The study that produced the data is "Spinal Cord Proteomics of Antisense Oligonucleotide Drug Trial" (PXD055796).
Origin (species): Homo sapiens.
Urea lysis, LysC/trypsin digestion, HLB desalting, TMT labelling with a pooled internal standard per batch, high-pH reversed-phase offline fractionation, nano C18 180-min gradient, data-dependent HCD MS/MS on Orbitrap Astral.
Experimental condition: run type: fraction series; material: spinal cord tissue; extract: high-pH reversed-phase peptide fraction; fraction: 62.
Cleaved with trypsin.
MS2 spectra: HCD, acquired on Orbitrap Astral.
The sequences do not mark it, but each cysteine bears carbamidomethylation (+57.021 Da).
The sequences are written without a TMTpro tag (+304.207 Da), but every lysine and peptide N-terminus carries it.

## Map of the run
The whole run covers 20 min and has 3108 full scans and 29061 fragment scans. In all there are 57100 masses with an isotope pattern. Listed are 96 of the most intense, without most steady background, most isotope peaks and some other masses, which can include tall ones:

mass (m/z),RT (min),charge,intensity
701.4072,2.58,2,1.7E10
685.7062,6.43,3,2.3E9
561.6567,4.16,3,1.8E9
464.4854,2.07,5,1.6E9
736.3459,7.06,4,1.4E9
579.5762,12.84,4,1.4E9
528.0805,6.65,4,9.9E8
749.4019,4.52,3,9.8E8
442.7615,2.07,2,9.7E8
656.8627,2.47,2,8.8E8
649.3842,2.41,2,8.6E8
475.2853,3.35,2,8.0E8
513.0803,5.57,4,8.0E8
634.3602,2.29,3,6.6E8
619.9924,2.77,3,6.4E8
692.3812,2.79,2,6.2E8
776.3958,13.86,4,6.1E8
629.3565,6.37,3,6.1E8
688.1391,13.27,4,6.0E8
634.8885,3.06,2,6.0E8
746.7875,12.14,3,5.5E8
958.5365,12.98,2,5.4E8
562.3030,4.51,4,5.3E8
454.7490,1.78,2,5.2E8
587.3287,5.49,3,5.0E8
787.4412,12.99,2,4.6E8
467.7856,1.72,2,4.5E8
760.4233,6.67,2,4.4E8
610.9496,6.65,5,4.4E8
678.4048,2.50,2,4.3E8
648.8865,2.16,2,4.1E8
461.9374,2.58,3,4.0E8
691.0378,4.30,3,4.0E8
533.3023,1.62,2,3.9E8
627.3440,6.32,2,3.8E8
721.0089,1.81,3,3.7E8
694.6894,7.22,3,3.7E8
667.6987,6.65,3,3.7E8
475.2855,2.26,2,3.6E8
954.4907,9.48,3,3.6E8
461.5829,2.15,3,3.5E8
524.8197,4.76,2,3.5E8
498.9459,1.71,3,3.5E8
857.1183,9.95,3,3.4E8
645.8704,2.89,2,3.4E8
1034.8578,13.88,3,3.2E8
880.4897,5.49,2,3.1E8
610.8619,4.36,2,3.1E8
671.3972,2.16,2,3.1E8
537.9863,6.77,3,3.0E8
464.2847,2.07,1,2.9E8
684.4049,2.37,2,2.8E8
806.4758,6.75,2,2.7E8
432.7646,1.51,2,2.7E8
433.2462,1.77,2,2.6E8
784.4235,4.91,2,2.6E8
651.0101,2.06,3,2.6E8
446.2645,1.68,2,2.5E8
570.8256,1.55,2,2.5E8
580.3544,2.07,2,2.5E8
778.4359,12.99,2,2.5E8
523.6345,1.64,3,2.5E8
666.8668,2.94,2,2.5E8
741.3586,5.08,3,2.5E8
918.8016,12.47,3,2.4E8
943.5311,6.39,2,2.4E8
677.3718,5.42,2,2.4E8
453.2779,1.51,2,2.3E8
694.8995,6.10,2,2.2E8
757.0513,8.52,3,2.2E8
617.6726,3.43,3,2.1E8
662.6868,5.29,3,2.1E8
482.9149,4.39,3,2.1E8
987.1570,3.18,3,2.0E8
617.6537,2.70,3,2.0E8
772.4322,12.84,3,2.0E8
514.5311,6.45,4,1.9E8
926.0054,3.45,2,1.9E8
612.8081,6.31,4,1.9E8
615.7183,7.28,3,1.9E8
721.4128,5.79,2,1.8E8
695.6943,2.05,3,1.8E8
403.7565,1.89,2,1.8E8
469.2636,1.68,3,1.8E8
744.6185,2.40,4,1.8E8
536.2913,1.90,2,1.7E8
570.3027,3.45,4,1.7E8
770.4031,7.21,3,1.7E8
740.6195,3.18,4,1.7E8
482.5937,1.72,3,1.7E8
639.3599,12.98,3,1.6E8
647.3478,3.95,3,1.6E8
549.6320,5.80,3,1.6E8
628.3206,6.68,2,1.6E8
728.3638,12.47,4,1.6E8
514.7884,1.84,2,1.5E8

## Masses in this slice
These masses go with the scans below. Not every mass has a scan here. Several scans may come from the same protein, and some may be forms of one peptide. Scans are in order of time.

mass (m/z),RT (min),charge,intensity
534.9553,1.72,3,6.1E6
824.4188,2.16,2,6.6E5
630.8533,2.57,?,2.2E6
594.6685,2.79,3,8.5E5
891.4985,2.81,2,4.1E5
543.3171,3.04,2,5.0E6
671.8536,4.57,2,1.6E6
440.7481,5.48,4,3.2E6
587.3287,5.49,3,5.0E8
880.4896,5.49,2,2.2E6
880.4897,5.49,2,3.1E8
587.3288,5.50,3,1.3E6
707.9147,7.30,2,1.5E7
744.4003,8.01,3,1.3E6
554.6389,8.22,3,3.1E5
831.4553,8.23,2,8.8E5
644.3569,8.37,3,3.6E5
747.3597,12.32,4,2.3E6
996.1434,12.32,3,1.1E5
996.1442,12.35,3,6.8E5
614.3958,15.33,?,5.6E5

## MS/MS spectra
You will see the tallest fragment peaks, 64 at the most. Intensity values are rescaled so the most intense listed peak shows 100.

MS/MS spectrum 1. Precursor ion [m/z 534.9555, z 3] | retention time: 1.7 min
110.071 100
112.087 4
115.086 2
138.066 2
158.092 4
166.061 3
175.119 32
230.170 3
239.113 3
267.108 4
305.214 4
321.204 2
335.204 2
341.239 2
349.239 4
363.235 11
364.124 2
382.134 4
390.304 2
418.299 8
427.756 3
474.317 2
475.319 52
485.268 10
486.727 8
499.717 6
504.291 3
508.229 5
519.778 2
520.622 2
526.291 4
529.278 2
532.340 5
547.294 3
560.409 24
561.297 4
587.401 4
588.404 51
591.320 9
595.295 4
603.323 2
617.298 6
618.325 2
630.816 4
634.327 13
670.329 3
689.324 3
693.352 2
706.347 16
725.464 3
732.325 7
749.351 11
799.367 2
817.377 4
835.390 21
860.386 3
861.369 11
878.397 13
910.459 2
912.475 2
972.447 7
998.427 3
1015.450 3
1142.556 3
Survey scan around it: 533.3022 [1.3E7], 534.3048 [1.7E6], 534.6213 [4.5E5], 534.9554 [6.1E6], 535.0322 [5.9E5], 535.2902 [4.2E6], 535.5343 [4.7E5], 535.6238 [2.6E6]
Possible identities:
1. LGIHEDSTNR(+0.98)R (confidence 65%)
2. LGIHEDSTN(+0.98)RR (confidence 20%)
From: Heat shock protein HSP 90-beta (HSP90AB1, P08238)
Explained peaks for the leading candidate:
y1 175.119
y4 547.294
y5 634.327
y6 749.351
y7 878.397
y8 1015.450
y8(2+) 508.229
b1 418.299
b2 475.319
b3 588.404
b4 725.464
b4(2+) 363.235
b5(2+) 427.756
b6(2+) 485.268
y1-17 158.092
y5-17 617.298
y6-17 732.325
y7-18 860.386
y7-17 861.369
y8-17 998.427
y8-17(2+) 499.717
b7-18(2+) 519.778
a1 390.304
a3 560.409
prec-17(3+) 529.278
int(HE-28) 239.113
int(HE) 267.108
int(HED-18) 364.124
int(HED) 382.134
H immonium 110.071
R-17 immonium 112.087
tag ion 305.214

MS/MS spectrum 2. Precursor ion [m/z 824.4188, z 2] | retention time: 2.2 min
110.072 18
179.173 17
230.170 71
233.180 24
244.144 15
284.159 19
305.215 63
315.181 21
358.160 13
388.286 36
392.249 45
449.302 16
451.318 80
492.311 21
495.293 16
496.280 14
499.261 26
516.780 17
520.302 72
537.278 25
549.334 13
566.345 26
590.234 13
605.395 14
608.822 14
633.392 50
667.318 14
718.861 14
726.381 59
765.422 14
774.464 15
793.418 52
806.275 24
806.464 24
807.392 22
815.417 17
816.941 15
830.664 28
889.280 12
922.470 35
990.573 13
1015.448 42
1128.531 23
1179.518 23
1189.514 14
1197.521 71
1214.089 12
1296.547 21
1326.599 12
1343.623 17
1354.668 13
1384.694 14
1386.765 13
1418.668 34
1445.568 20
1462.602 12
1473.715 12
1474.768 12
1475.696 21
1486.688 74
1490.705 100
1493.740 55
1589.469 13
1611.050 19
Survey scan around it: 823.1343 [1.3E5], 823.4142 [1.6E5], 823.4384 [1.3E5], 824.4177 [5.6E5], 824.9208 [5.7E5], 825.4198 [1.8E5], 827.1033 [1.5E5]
Possible identities:
1. SQLCECDK (confidence 99%)
From: Phospholipase A2, membrane associated (PLA2G2A, P14555)
Explained peaks:
y1 451.318
y2 566.345
y3 726.381
y5 1015.448
y6 1128.531
b1 392.249
b2 520.302
b3 633.392
b4 793.418
b5 922.470
b7 1197.521
b7-18 1179.518
a2 492.311
a3 605.395
a4 765.422
prec-18(2+) 815.417
tag ion 305.215

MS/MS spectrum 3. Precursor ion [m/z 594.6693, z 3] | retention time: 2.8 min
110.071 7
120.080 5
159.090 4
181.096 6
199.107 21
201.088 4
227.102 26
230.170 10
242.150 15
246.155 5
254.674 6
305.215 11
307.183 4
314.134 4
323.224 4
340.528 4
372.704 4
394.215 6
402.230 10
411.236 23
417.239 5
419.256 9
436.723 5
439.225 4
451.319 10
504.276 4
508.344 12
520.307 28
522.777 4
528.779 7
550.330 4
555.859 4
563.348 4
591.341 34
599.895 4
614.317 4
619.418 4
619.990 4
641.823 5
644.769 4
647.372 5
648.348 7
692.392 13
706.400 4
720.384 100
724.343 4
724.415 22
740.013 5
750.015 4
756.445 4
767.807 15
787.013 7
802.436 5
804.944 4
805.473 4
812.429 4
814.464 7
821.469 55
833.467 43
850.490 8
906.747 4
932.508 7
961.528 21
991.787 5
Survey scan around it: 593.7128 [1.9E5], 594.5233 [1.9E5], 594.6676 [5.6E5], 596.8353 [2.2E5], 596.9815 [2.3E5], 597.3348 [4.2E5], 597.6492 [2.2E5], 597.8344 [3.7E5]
Possible identities:
1. NTAELQPESGK (confidence 99%)
From: Protein phosphatase 1G (PPM1G, O15355)
Explained peaks:
y1 451.319
y2 508.344
y2(2+) 254.674
y4 724.415
y5 821.469
y5(2+) 411.236
b1 419.256
b2 520.307
b3 591.341
b4 720.384
b5 833.467
b6 961.528
y4-18 706.400
y5-18(2+) 402.230
y6-17 932.508
a3 563.348
a4 692.392
a5 805.473
int(PE-28) 199.107
int(AE) 201.088
int(PE) 227.102
int(LQ) 242.150
int(PES) 314.134
tag ion 305.215

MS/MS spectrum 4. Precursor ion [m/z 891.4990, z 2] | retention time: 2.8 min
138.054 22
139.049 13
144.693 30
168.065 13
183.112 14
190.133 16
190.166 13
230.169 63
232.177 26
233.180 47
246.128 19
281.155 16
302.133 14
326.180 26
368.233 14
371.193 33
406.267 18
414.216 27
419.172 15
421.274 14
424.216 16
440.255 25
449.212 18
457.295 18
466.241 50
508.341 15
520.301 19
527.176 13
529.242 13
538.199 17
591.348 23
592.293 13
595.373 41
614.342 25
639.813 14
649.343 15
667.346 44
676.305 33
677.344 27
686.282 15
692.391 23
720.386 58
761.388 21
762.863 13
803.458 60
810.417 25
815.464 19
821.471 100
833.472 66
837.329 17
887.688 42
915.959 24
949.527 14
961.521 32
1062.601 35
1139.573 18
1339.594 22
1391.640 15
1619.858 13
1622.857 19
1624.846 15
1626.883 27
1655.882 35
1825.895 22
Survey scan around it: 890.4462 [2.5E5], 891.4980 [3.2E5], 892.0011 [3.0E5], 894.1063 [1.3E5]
The same neutral mass as scan 3, in a different charge state and at about the same time. Recurring here: scan 3's b2, b3, b4, b5, b6, y2 and y5.
Possible identities:
1. NTAELQPESGK (confidence 98%)
From: Protein phosphatase 1G (PPM1G, O15355)
Explained peaks:
y2 508.341
y3 595.373
y5 821.471
y6 949.527
y7 1062.601
b2 520.301
b3 591.348
b4 720.386
b5 833.472
b6 961.521
y5-18 803.458
b5-18 815.464
a4 692.391
int(TAE) 302.133
int(ELQ) 371.193

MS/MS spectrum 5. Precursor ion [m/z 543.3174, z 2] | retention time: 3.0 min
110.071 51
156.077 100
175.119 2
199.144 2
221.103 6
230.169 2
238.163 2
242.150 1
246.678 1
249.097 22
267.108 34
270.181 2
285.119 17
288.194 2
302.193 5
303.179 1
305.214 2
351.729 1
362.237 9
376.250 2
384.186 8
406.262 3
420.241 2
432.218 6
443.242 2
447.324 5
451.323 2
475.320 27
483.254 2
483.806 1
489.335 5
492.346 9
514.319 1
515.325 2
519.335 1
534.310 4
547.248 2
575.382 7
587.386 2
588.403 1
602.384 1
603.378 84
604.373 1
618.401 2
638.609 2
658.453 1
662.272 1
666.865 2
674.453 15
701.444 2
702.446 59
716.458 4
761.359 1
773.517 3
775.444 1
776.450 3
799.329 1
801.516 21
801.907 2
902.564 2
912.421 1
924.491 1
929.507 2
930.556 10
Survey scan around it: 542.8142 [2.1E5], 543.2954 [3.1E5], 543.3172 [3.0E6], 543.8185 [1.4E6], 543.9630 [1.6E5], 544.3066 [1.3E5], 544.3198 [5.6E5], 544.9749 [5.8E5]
Possible identities:
1. GLQVVEH (confidence 99%)
From: Methylmalonate-semialdehyde/malonate-semialdehyde dehydrogenase [acylating], mitochondrial (ALDH6A1, Q02252)
Explained peaks:
y1 156.077
y2 285.119
y3 384.186
y4 483.254
b1 362.237
b2 475.320
b3 603.378
b4 702.446
b5 801.516
b6 930.556
y2-18 267.108
a2 447.324
a3 575.382
a4 674.453
a5 773.517
a6 902.564
prec-18(2+) 534.310
int(VV) 199.144
int(LQ) 242.150
H immonium 110.071
tag ion 305.214

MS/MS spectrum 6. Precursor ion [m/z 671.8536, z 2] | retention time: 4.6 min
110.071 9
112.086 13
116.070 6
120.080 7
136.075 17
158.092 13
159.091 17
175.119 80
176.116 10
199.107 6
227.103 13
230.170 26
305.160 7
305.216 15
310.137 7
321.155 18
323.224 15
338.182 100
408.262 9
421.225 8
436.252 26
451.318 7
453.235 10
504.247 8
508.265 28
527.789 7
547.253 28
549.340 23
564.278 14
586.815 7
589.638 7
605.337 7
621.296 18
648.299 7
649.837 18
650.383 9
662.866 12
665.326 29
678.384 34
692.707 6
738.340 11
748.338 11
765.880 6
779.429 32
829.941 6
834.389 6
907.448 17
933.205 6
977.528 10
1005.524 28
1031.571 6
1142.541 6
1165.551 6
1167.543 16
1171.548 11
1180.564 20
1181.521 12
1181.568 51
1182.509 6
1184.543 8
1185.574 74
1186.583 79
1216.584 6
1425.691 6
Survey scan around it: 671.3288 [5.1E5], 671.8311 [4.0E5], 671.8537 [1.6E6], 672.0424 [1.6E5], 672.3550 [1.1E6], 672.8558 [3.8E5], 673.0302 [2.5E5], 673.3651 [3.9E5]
Possible identities:
1. MLETPEYR (confidence 99%)
From: CYFIP-related Rac1 interactor A (CYRIA, Q9H0Q0) (or a close relative)
Explained peaks:
y1 175.119
y2 338.182
y4 564.278
y5 665.326
y7 907.448
b1 436.252
b2 549.340
b3 678.384
b4 779.429
b6 1005.524
y1-17 158.092
y2-17 321.155
y4-17 547.253
y5-17 648.299
a1 408.262
a3 650.383
a6 977.528
int(TP) 199.107
int(PE) 227.103
R-17 immonium 112.086
Y immonium 136.075
tag ion 305.216

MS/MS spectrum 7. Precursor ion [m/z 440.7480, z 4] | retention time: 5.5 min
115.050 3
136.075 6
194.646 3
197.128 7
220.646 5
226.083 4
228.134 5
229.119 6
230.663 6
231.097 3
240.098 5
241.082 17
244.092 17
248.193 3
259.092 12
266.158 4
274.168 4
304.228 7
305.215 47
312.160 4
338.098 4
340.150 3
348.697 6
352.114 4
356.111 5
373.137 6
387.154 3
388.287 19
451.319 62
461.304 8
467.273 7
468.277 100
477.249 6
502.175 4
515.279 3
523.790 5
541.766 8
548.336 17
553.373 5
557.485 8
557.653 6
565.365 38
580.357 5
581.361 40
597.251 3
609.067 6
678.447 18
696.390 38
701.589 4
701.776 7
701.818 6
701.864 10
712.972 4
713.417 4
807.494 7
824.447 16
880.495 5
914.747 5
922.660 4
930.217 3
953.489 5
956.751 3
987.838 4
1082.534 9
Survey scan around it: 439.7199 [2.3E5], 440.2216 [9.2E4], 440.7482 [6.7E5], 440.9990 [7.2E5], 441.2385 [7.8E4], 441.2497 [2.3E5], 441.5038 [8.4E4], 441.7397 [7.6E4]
Possible identities:
1. YIDQEELNK (confidence 99%)
From: Heat shock protein HSP 90-beta (HSP90AB1, P08238) (or a close relative)
Explained peaks:
y1 451.319
y2 565.365
y3 678.447
y4 807.494
b1 468.277
b2 581.361
b3 696.390
b4 824.447
b5 953.489
b6 1082.534
y2-17 548.336
y6-18(2+) 523.790
a2 553.373
prec(2+) 880.495
int(LN) 228.134
int(ID) 229.119
int(EE-28) 231.097
int(EE-18) 241.082
int(DQ) 244.092
int(EE) 259.092
int(DQE) 373.137
int(QEE) 387.154
int(DQEE) 502.175
Y immonium 136.075
tag ion 305.215

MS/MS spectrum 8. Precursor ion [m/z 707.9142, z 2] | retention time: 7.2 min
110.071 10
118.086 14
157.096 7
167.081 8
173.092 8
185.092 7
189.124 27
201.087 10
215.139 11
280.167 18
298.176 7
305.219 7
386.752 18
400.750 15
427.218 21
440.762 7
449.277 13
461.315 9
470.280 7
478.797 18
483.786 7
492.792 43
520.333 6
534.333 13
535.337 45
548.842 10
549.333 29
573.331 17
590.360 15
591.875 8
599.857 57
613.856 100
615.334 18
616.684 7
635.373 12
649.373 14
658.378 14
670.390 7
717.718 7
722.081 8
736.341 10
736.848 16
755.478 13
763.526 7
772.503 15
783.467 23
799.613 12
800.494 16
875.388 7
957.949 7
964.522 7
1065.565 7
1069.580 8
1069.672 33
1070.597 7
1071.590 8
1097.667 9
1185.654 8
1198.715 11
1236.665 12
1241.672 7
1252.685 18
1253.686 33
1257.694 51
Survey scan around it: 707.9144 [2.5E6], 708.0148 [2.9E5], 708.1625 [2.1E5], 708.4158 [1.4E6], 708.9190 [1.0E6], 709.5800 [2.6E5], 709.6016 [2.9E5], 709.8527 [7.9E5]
Possible identities:
1. REPLPSLEAV (confidence 99%)
From: Syntaxin-binding protein 1 (STXBP1, P61764)
Explained peaks:
y1 118.086
y2 189.124
y6 615.334
b1 461.315
b2 590.360
b4 800.494
b5(2+) 449.277
b6(2+) 492.792
b7 1097.667
b7(2+) 549.333
b8(2+) 613.856
b9(2+) 649.373
b2-17 573.331
b3-17 670.390
b4-17 783.467
b5-17(2+) 440.762
b6-18(2+) 483.786
a4 772.503
a7 1069.672
int(LPS-18) 280.167
int(LPS) 298.176
int(PSLE) 427.218

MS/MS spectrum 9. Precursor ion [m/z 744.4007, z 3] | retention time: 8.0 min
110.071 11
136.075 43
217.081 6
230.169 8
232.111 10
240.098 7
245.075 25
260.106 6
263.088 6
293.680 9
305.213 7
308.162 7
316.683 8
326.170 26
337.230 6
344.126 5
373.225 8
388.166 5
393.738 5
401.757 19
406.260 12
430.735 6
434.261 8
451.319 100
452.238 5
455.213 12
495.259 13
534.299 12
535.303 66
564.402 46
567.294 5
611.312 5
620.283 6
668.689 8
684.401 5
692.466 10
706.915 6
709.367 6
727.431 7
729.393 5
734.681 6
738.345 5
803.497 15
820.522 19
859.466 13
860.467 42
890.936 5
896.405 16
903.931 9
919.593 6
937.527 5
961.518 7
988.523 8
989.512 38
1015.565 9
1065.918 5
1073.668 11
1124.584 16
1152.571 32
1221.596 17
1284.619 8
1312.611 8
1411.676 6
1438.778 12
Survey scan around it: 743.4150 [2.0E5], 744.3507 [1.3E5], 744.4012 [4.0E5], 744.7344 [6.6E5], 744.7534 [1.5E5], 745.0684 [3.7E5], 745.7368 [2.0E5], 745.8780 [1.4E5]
Possible identities:
1. TEPIDEYCVQQLK (confidence 99%)
From: Heat shock protein HSP 90-beta (HSP90AB1, P08238) (or a close relative)
Explained peaks:
y1 451.319
y2 564.402
y3 692.466
y4 820.522
y5 919.593
b1 406.260
b2 535.303
b5 860.467
b6 989.512
b7 1152.571
b8 1312.611
b9 1411.676
y4-17 803.497
b4-18 727.431
a6 961.518
a7 1124.584
int(DE-28) 217.081
int(CV-28) 232.111
int(DE) 245.075
int(CV) 260.106
int(PID) 326.170
int(CVQ) 388.166
int(EPID) 455.213
Y immonium 136.075
tag ion 305.213

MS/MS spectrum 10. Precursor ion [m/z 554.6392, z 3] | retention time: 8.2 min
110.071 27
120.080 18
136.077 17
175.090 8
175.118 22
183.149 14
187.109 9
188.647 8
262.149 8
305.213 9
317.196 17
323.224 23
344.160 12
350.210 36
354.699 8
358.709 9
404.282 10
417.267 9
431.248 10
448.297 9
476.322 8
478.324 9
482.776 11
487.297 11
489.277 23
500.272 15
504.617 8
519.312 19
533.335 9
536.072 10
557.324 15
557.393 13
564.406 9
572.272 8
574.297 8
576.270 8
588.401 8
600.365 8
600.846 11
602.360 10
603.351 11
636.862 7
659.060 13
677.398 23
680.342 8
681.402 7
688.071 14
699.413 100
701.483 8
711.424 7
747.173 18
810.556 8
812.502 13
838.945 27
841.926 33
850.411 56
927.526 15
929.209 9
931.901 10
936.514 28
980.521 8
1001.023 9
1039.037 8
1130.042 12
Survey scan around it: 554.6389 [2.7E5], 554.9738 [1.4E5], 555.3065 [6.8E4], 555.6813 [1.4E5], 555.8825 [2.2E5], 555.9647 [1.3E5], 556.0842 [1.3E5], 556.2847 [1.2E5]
Possible identities:
1. VDSEDLPLNISR (confidence 98%)
From: Heat shock protein HSP 90-beta (HSP90AB1, P08238) (or a close relative)
Explained peaks:
y1 175.118
y2 262.149
y4 489.277
y5 602.360
y6 699.413
y6(2+) 350.210
y7 812.502
y8 927.526
b1 404.282
b2 519.312
b5 850.411
y6-18 681.402
tag ion 305.213

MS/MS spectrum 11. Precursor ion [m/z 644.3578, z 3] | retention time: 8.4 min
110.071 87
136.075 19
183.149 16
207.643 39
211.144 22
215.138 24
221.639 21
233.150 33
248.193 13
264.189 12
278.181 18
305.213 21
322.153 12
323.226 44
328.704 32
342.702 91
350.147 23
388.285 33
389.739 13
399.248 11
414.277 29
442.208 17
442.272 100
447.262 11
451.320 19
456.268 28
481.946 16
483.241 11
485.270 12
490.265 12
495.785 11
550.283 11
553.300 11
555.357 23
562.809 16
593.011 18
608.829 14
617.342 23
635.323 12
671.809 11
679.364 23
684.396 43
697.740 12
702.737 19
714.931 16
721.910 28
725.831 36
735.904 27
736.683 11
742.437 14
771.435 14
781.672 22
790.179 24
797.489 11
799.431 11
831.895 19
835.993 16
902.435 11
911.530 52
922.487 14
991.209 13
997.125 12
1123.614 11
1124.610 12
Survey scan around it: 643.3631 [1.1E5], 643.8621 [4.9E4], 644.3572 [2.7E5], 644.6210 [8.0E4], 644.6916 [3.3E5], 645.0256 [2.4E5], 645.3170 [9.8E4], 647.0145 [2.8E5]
Possible identities:
1. HLEINPDHPIVETL (confidence 99%)
From: Heat shock protein HSP 90-beta (HSP90AB1, P08238)
Explained peaks:
y2 233.150
b1 442.272
b1(2+) 221.639
b2 555.357
b2(2+) 278.181
b3 684.396
b3(2+) 342.702
b4 797.489
b4(2+) 399.248
b5 911.530
b5(2+) 456.268
b7 1123.614
b9(2+) 679.364
b10(2+) 735.904
y2-18 215.138
b5-18(2+) 447.262
b6-18(2+) 495.785
b7-18(2+) 553.300
a1 414.277
int(PI-28) 183.149
int(PI) 211.144
int(PDH) 350.147
H immonium 110.071
tag ion 305.213
b7 13C 1124.610

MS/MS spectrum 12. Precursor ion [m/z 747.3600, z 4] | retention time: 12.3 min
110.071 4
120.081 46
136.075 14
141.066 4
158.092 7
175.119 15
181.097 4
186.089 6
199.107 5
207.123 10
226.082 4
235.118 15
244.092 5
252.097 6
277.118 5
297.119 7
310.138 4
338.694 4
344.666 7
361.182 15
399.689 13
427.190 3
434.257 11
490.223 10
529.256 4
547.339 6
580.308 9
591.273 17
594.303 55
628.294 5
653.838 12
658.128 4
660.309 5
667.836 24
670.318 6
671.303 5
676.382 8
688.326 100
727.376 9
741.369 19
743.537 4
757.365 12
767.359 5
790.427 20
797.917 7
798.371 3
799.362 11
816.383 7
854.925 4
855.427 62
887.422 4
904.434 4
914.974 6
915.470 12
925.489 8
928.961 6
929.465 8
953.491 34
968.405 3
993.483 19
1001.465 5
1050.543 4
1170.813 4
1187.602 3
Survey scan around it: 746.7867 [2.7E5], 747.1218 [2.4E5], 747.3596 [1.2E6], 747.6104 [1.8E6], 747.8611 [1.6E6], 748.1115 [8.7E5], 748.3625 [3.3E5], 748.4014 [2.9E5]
Possible identities:
1. EIENYPHFFLDFENAQPTEGER (confidence 99%)
From: CYFIP-related Rac1 interactor A (CYRIA, Q9H0Q0)
Explained peaks:
y1 175.119
y3 361.182
y3(2+) 181.097
y4 490.223
y5 591.273
y6 688.326
y6(2+) 344.666
y7 816.383
y8 887.422
y9 1001.465
b1 434.257
b2 547.339
b3 676.382
b4 790.427
b5 953.491
b6 1050.543
b7 1187.602
b7(2+) 594.303
b8(2+) 667.836
b9(2+) 741.369
b10(2+) 797.917
b11(2+) 855.427
b12(2+) 928.961
b13(2+) 993.483
y1-17 158.092
y6-18 670.318
y6-17 671.303
y7-18 798.371
y7-17 799.362
y7-18(2+) 399.689
a5 925.489
int(NA) 186.089
int(PT) 199.107
int(PH-28) 207.123
int(EN-18) 226.082
int(PH) 235.118
int(EN) 244.092
int(FE) 277.118
int(PHFF) 529.256
int(PHFFLD) 757.365
H immonium 110.071
F immonium 120.081
Y immonium 136.075
b12(2+) 13C 929.465

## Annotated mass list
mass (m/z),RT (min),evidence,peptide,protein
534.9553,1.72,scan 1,LGIHEDSTNR(+0.98)R (site uncertain),HSP90AB1
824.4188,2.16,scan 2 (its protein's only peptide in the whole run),SQLCECDK,PLA2G2A (rests on one peptide)
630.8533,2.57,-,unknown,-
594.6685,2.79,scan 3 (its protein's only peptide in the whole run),NTAELQPESGK,PPM1G (rests on one peptide)
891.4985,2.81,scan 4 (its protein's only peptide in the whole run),NTAELQPESGK,PPM1G (rests on one peptide)
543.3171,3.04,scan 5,GLQVVEH,ALDH6A1
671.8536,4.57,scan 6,MLETPEYR,CYRIA (or a close relative)
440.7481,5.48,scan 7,YIDQEELNK,HSP90AB1 (or a close relative)
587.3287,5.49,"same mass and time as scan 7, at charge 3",YIDQEELNK,HSP90AB1 (or a close relative)
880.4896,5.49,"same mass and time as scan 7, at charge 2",YIDQEELNK,HSP90AB1 (or a close relative)
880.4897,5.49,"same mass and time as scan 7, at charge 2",YIDQEELNK,HSP90AB1 (or a close relative)
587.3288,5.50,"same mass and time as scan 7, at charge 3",YIDQEELNK,HSP90AB1 (or a close relative)
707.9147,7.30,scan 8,REPLPSLEAV,STXBP1
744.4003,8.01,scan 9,TEPIDEYCVQQLK,HSP90AB1 (or a close relative)
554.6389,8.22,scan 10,VDSEDLPLNISR,HSP90AB1 (or a close relative)
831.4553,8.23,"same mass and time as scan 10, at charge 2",VDSEDLPLNISR,HSP90AB1 (or a close relative)
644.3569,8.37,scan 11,HLEINPDHPIVETL,HSP90AB1
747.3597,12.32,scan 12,EIENYPHFFLDFENAQPTEGER,CYRIA
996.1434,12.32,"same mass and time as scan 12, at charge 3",EIENYPHFFLDFENAQPTEGER,CYRIA
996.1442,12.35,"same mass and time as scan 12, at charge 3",EIENYPHFFLDFENAQPTEGER,CYRIA
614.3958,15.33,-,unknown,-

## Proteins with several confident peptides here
- Scans 1, 7, 9, 10 and 11: 5 peptides of Heat shock protein HSP 90-beta (HSP90AB1, P08238). These scans cover residues 276-284, 381-392, 439-449, 514-526 and 625-638 of its 724 residues. 3 of the peptides could also come from a close relative.
- Scans 6 and 12: 2 peptides of CYFIP-related Rac1 interactor A (CYRIA, Q9H0Q0). These scans cover residues 11-32 and 233-240 of its 323 residues. 1 of the peptides could also come from a close relative.